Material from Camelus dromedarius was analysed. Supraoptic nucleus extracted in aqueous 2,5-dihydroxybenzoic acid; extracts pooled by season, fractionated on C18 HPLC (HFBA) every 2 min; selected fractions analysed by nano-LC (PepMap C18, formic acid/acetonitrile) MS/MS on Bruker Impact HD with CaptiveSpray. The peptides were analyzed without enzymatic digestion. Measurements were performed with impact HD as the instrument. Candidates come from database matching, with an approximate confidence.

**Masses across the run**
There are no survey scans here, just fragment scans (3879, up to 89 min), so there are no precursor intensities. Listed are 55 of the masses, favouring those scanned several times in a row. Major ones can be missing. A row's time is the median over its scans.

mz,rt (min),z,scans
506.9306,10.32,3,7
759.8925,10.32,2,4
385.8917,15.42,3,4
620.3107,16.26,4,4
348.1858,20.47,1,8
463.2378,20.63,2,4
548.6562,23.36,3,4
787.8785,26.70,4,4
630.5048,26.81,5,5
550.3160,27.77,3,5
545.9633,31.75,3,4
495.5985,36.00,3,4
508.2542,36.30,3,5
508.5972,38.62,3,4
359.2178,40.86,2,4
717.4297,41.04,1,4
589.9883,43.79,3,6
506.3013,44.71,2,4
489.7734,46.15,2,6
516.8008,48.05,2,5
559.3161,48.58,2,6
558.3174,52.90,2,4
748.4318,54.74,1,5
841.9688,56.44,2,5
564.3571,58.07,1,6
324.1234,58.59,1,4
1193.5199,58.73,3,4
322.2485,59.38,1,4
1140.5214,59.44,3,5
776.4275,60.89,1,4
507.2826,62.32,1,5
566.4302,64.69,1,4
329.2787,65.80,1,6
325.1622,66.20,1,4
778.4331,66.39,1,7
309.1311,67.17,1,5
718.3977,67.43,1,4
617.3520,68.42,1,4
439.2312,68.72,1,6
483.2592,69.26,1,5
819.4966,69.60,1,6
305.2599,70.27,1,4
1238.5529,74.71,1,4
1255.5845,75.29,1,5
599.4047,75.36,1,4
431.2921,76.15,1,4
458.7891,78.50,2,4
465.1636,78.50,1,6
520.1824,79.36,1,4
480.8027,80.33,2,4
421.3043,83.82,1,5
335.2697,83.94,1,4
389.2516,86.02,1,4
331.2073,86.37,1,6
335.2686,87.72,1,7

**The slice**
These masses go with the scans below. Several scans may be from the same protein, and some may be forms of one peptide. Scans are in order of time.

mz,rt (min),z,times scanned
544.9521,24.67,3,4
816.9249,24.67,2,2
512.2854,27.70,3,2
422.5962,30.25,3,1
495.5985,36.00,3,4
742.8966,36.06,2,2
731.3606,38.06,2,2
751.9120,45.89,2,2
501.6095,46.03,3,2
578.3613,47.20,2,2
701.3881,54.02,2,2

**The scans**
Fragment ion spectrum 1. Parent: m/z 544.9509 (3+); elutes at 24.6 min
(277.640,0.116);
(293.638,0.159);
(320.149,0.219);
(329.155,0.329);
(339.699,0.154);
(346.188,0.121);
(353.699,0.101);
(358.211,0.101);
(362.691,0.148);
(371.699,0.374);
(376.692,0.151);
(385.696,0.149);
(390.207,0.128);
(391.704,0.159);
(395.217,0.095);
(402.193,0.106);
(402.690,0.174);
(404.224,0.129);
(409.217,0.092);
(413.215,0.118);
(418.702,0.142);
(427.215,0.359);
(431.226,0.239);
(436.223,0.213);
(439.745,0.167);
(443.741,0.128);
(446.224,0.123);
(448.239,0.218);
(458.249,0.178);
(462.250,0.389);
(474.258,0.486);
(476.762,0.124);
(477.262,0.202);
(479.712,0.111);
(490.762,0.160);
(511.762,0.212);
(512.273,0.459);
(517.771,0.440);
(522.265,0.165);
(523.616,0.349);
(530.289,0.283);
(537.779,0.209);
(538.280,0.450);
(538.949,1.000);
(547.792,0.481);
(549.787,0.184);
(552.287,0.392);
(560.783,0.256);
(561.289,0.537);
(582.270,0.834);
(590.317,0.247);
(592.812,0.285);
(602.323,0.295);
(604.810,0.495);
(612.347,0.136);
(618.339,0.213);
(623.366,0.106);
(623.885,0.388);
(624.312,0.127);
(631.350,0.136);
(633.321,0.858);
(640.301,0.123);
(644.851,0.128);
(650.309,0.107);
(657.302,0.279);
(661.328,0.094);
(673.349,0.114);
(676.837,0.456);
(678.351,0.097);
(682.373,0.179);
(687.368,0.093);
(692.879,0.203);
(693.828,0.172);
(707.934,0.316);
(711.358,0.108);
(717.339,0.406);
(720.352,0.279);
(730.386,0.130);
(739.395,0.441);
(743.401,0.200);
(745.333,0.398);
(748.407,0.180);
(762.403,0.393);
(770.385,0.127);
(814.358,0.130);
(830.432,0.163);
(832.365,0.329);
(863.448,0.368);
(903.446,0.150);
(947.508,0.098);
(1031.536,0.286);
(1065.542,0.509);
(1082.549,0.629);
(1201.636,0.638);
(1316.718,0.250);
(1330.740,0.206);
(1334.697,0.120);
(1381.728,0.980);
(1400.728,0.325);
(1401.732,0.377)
Best candidate: M[Oxidation]TTVHAITATQKTVD (99%)
Source protein: Glyceraldehyde-3-phosphate dehydrogenase (Cadr_000029373, A0A5N4C6U9)
Peaks accounted for:
538.949 p-H2O 3+
762.403 y7
462.250 y4
1401.732 b13 iso1
863.448 y8
427.215 b8-H2O 2+
523.616 p-CH4SO 3+
329.155 b6 2+
1400.728 b13
592.812 y11 2+
657.302 b6
590.317 y5
320.149 b6-H2O 2+
436.223 b8 2+
692.879 y13 2+
743.401 y14 2+
522.265 b10 2+
293.638 b5 2+
376.692 b7-H2O 2+
385.696 b7 2+
770.385 b7
346.188 y6 2+
673.349 y6-H2O
402.193 internal-TATQ
358.211 internal-TQK
409.217 internal-TVHA

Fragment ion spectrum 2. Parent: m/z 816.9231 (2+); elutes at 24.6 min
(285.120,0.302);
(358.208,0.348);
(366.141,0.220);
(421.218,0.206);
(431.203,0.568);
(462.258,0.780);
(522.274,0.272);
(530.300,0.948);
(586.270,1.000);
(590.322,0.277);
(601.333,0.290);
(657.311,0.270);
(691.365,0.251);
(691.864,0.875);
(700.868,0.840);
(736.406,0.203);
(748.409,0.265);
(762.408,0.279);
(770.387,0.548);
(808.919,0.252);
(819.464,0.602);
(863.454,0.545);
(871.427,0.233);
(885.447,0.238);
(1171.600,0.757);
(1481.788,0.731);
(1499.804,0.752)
The same neutral mass as scan 1, at another charge and at about the same time. Recurring here: that scan's b6, b7, b10 2+, y4, y5, y7 and y8.
Best candidate: M[Oxidation]TTVHAITATQKTVD (99%)
Source protein: Glyceraldehyde-3-phosphate dehydrogenase (Cadr_000029373, A0A5N4C6U9)
Peaks accounted for:
586.270 b5
691.864 b13-H2O 2+
700.868 b13 2+
462.258 y4
1171.600 b11
1499.804 b14
1481.788 b14-H2O
431.203 b4-H2O
770.387 b7
863.454 y8
358.208 internal-TQK
762.408 y7
590.322 y5
522.274 b10 2+
657.311 b6
691.365 y6
871.427 b8

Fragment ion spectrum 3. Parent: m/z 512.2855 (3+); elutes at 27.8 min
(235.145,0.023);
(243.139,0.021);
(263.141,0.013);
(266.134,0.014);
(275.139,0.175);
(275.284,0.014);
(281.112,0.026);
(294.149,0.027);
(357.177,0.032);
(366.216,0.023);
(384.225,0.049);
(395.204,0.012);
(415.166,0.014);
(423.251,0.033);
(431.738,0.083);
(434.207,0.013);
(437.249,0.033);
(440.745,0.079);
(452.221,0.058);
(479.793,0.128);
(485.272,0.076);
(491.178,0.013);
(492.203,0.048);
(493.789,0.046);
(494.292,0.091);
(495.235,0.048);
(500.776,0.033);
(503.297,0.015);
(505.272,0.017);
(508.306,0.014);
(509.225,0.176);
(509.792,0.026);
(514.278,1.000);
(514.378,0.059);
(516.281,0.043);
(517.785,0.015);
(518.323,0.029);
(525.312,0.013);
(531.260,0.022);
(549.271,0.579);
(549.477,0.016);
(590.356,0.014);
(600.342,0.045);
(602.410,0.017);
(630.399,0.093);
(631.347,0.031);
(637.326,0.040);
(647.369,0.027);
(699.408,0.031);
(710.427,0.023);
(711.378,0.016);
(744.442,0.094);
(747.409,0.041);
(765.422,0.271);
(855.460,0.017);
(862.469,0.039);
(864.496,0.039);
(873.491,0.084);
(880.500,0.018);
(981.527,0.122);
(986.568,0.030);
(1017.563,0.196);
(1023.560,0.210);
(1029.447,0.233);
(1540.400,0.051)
Best candidate: LENPKKYIPGTKM[Oxidation] (99%)
Source protein: Cytochrome c (CYCS, P68099)
Peaks accounted for:
549.271 y5
275.139 y5 2+
630.399 internal-PKKYI
873.491 b7
485.272 b8-NH3 2+
452.221 y4
384.225 internal-PGTK
493.789 b8 2+
437.249 b7 2+
357.177 b3
986.568 b8
294.149 y2
710.427 b6
531.260 y5-H2O
243.139 b2
855.460 b7-H2O
711.378 y12 2+
266.134 y5-H2O 2+
434.207 y4-H2O
395.204 y3

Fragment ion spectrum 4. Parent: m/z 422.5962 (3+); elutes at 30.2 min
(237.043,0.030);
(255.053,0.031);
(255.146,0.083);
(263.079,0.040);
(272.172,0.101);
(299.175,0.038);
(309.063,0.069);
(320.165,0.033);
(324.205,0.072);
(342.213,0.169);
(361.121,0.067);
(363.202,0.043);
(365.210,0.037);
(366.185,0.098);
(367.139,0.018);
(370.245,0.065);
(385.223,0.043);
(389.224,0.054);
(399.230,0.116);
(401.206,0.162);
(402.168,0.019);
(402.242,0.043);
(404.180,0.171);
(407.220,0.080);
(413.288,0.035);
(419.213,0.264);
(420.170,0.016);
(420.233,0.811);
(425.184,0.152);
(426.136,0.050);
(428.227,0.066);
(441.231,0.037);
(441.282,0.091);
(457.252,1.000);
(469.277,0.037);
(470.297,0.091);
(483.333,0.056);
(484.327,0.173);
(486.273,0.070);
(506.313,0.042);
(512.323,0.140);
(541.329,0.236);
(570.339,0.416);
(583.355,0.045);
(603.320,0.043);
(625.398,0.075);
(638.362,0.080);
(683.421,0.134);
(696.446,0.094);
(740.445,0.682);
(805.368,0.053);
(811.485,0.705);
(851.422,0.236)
Best candidate: ALAAKAGLLGQPR (99%)
Source protein: Mitochondrial import inner membrane translocase subunit (Cadr_000006031, A0A5N4E156)
Peaks accounted for:
457.252 y4
811.485 y8
740.445 y7
570.339 y5
541.329 y11 2+
342.213 y6 2+
683.421 y6
272.172 y2
696.446 b8
470.297 y9 2+
255.146 y2-NH3
370.245 internal-KAGL
583.355 b7
299.175 internal-LGQ

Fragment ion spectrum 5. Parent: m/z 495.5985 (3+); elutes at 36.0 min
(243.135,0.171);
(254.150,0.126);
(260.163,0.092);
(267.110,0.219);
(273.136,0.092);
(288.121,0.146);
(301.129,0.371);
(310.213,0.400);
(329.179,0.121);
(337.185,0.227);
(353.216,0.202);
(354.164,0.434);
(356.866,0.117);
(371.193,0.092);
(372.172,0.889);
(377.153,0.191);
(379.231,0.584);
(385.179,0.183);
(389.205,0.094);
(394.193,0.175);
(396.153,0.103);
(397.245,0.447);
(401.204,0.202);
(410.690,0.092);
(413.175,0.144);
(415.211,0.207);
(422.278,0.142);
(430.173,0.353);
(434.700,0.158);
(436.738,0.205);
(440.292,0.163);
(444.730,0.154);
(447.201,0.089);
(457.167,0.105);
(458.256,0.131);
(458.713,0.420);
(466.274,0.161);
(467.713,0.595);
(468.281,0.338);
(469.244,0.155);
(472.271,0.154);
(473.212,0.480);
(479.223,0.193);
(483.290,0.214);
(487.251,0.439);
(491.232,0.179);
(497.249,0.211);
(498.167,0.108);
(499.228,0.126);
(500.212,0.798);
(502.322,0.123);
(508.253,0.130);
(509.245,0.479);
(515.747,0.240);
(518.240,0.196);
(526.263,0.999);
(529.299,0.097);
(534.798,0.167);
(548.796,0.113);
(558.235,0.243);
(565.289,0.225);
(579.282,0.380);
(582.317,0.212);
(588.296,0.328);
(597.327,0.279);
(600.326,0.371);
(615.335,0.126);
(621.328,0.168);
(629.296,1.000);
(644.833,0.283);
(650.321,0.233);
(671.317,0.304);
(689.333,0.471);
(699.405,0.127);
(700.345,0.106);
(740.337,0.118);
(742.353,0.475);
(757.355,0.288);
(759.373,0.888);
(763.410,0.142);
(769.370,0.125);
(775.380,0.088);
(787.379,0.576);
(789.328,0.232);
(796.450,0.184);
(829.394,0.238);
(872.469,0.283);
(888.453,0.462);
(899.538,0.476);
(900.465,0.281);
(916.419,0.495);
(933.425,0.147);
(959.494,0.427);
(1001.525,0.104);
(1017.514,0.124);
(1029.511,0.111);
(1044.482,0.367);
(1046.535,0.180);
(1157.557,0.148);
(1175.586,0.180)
Best candidate: PVISAEKAYHEQL (98%)
Source protein: Tubulin alpha chain (Cadr_000028352, A0A5N4C9S6)
Peaks accounted for:
526.263 y4
372.172 y3-NH3
379.231 b4-H2O
509.245 y8 2+
742.353 y6-H2O
689.333 y5
888.453 y7
397.245 b4
959.494 b9
310.213 b3
579.282 y10-H2O 2+
430.173 internal-YHE
468.281 b5
588.296 y10 2+
671.317 y5-H2O
644.833 y11 2+
597.327 b6
558.235 internal-YHEQ
401.204 internal-ISAE
796.450 b8
1175.586 y10
243.135 y2-NH3
440.292 a5
444.730 y7 2+
1157.557 y10-H2O
288.121 internal-SAE
508.253 y4-H2O
1017.514 y8
329.179 internal-AEK
548.796 b10 2+
389.205 y3
260.163 y2
371.193 y3-H2O

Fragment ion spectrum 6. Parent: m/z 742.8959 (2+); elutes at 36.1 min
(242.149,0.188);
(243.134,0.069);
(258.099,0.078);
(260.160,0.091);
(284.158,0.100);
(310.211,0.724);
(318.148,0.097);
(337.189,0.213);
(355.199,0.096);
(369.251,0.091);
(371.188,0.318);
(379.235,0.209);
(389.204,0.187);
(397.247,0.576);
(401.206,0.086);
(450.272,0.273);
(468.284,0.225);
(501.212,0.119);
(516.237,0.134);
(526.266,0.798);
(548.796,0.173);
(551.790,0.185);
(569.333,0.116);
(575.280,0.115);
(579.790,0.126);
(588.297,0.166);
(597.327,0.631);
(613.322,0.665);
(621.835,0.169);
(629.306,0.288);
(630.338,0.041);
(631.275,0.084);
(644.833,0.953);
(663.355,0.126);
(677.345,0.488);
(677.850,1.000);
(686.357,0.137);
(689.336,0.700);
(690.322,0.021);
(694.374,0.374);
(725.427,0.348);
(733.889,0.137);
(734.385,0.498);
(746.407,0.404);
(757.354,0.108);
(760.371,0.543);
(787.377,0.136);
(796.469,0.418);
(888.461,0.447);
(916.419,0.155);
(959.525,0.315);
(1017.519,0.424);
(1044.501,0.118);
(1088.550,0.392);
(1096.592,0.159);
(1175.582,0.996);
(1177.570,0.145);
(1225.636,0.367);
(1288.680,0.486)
The same neutral mass as scan 5, in a different charge state and at about the same time. Recurring here: that scan's y3, y4, y5, y7, y8, y10, y10 2+ and y11 2+.
Best candidate: PVISAEKAYHEQL (98%)
Source protein: Tubulin alpha chain (Cadr_000028352, A0A5N4C9S6)
Peaks accounted for:
1175.582 y10
644.833 y11 2+
526.266 y4
310.211 b3
689.336 y5
613.322 b11 2+
597.327 b6
397.247 b4
760.371 y6
734.385 p-NH3 2+
677.345 b12 2+
1288.680 y11
888.461 y7
1017.519 y8
796.469 b8
1088.550 y9
694.374 y12 2+
1225.636 b11
725.427 b7
371.188 y3-H2O
959.525 b9
450.272 b5-H2O
468.284 b5
379.235 b4-H2O
242.149 y2-H2O
389.204 y3
548.796 b10 2+
588.297 y10 2+
1096.592 b10
733.889 p-H2O 2+
579.790 y10-NH3 2+
501.212 internal-AYHE
569.333 a6
260.160 y2
369.251 a4
401.206 internal-ISAE
243.134 y2-NH3

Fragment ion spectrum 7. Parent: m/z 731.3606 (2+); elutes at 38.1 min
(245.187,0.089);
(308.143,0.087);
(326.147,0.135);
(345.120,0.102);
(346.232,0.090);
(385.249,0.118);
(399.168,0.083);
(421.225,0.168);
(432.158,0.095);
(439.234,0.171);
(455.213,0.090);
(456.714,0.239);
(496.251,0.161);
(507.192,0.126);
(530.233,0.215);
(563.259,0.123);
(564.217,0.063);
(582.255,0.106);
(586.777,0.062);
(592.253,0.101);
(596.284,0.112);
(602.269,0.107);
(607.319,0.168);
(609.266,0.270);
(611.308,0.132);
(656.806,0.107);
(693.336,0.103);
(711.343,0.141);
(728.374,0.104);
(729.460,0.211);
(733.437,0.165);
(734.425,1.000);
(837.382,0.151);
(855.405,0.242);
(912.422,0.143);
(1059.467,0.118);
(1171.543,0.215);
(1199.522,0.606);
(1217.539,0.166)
Best candidate: THSLGGGTGSGM[Oxidation]GTLL (99%)
Source protein: Tubulin beta chain (Cadr_000022490, A0A5N4CQA5)
Peaks accounted for:
1199.522 b14-H2O
609.266 b14 2+
855.405 b10
456.714 b11 2+
530.233 b12 2+
439.234 b4
607.319 y6
421.225 b4-H2O
1217.539 b14
496.251 b5
837.382 b10-H2O
912.422 b11
711.343 b8
326.147 b3
1059.467 b12
385.249 y4-H2O
656.806 b15-H2O 2+
693.336 b8-H2O
346.232 y3
245.187 y2
308.143 b3-H2O

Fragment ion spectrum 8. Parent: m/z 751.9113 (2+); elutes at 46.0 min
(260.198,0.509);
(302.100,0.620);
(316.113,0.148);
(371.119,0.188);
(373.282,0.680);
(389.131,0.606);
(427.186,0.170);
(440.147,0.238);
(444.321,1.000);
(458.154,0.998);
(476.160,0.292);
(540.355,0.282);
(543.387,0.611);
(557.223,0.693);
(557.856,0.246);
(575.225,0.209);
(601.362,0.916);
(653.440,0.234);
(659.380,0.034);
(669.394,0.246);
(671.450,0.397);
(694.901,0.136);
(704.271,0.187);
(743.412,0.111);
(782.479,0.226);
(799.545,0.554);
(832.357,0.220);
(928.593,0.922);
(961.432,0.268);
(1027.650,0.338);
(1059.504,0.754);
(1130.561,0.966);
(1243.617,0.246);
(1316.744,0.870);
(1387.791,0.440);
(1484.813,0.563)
Best candidate: DADSSVEKQVALLK (99%)
Source protein: Protachykinin-1 (Cadr_000007987, A0A5N4E050)
Peaks accounted for:
444.321 y4
458.154 b5-H2O
1130.561 b11
928.593 y8
601.362 y11 2+
1316.744 y12
1059.504 b10
557.223 b6-H2O
373.282 y3
302.100 b3
543.387 y5
389.131 b4
799.545 y7
260.198 y2
1387.791 y13
671.450 y6
1027.650 y9
476.160 b5
1243.617 b12
557.856 y10 2+
832.357 b8
575.225 b6
371.119 b4-H2O
704.271 b7
743.412 p-NH3 2+

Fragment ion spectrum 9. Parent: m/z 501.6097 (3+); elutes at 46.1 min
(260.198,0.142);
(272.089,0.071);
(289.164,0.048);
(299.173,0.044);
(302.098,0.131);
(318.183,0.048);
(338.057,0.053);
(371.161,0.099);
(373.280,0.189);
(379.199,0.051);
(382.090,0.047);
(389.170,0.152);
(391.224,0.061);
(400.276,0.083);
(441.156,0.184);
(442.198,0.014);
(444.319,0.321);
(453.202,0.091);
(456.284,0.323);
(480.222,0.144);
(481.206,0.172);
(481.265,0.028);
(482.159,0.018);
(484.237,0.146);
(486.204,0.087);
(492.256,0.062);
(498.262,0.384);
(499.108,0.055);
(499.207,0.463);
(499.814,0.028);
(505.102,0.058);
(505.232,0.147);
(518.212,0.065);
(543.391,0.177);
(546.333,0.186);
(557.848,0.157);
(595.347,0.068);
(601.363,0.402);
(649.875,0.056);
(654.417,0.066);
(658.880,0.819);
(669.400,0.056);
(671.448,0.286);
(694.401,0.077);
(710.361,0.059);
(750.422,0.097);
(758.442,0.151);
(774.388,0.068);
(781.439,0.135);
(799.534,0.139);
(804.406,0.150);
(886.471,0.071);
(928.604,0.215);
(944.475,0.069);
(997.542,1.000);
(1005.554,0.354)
The same neutral mass as scan 8, at another charge and at about the same time. Shared peaks include scan 8's y3, y4, y5, y6, y7, y8, y10 2+ and y11 2+.
Best candidate: DADSSVEKQVALLK (99%)
Source protein: Protachykinin-1 (Cadr_000007987, A0A5N4E050)
Peaks accounted for:
658.880 y12 2+
601.363 y11 2+
456.284 y8-NH3 2+
444.319 y4
671.448 y6
928.604 y8
373.280 y3
543.391 y5
557.848 y10 2+
389.170 internal-DSSV
260.198 y2
799.534 y7
302.098 b3
400.276 y7 2+
694.401 y13 2+
654.417 y6-NH3
649.875 y12-H2O 2+
299.173 internal-QVA

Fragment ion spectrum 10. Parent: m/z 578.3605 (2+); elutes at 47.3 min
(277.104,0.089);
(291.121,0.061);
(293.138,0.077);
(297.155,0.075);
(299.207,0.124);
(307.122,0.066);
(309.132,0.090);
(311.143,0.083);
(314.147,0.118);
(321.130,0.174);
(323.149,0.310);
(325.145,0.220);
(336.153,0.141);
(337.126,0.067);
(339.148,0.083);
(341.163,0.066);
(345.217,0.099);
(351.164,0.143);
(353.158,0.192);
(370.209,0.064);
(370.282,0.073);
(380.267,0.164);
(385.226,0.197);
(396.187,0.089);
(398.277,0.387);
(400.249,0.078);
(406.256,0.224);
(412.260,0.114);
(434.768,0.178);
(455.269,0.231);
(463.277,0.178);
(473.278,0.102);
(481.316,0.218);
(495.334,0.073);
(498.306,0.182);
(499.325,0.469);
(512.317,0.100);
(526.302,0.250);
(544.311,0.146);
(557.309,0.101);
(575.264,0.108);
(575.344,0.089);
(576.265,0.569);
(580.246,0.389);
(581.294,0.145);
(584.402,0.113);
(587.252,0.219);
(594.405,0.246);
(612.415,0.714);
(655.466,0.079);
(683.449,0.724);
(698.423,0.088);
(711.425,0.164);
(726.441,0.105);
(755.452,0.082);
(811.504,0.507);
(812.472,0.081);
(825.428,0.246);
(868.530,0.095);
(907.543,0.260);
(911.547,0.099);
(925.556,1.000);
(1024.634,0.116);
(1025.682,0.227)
Best candidate: LGKVTIAQGGVL (99%)
Source protein: Histone H4 (Cadr_000022263, A0A5N4CQI7)
Peaks accounted for:
925.556 b10
683.449 b7
612.415 b6
811.504 b8
499.325 b5
398.277 b4
907.543 b10-H2O
594.405 b6-H2O
406.256 b8 2+
481.316 b5-H2O
463.277 b10 2+
434.768 b9 2+
380.267 b4-H2O
544.311 y6
299.207 b3
314.147 internal-AQGG
1024.634 b11
473.278 y5
345.217 y4
868.530 b9
370.282 a4
370.209 internal-IAQG

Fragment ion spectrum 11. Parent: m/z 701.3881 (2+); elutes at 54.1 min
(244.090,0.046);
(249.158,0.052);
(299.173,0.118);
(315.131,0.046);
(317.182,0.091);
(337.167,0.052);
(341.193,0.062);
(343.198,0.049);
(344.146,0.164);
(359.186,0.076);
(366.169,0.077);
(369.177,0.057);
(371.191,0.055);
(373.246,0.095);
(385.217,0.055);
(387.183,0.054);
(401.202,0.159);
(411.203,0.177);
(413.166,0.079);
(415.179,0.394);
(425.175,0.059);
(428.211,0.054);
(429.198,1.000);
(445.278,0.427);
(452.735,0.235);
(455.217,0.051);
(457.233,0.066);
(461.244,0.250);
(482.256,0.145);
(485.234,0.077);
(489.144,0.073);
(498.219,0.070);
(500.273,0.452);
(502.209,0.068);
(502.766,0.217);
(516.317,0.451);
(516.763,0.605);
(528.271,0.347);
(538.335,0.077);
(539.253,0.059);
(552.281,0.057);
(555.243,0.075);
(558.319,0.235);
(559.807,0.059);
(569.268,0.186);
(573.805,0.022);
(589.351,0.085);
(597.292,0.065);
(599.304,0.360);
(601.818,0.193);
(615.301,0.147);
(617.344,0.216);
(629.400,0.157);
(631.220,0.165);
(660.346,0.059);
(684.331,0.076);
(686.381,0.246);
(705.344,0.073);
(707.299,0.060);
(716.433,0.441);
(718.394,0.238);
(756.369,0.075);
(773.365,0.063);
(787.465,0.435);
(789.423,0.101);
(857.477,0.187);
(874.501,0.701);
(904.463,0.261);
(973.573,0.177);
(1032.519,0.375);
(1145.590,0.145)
Best candidate: LADEVSASLAKQGL (99%)
Source protein: Microtubule-associated protein (Cadr_000019613, A0A5N4D0Z7)
Peaks accounted for:
429.198 b4
874.501 y9
500.273 a5
516.317 y5
716.433 y7
787.465 y8
445.278 y4
415.179 internal-ADEV
528.271 b5
857.477 y9-NH3
973.573 y10
344.146 internal-DEV
401.202 a4
629.400 y6
615.301 b6
299.173 y3-H2O
317.182 y3
597.292 b6-H2O
773.365 b8
385.217 internal-AKQG
387.183 internal-EVSA
343.198 internal-ASLA

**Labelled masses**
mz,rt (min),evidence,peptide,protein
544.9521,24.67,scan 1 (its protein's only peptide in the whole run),M[Oxidation]TTVHAITATQKTVD,Glyceraldehyde-3-phosphate dehydrogenase (A0A5N4C6U9) (rests on one peptide)
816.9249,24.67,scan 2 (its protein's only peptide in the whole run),M[Oxidation]TTVHAITATQKTVD,Glyceraldehyde-3-phosphate dehydrogenase (A0A5N4C6U9) (rests on one peptide)
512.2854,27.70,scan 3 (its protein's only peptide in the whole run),LENPKKYIPGTKM[Oxidation],CYCS (rests on one peptide)
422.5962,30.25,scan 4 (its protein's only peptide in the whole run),ALAAKAGLLGQPR,Mitochondrial import inner membrane translocase subunit (A0A5N4E156) (rests on one peptide)
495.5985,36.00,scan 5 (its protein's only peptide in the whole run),PVISAEKAYHEQL,Tubulin alpha chain (A0A5N4C9S6) (rests on one peptide)
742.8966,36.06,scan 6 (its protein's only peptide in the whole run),PVISAEKAYHEQL,Tubulin alpha chain (A0A5N4C9S6) (rests on one peptide)
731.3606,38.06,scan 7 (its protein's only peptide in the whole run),THSLGGGTGSGM[Oxidation]GTLL,Tubulin beta chain (A0A5N4CQA5) (rests on one peptide)
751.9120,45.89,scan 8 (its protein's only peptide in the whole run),DADSSVEKQVALLK,Protachykinin-1 (A0A5N4E050) (rests on one peptide)
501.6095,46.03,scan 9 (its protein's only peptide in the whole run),DADSSVEKQVALLK,Protachykinin-1 (A0A5N4E050) (rests on one peptide)
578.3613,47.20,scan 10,LGKVTIAQGGVL,Histone H4 (A0A5N4CQI7)
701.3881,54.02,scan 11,LADEVSASLAKQGL,Microtubule-associated protein (A0A5N4D0Z7)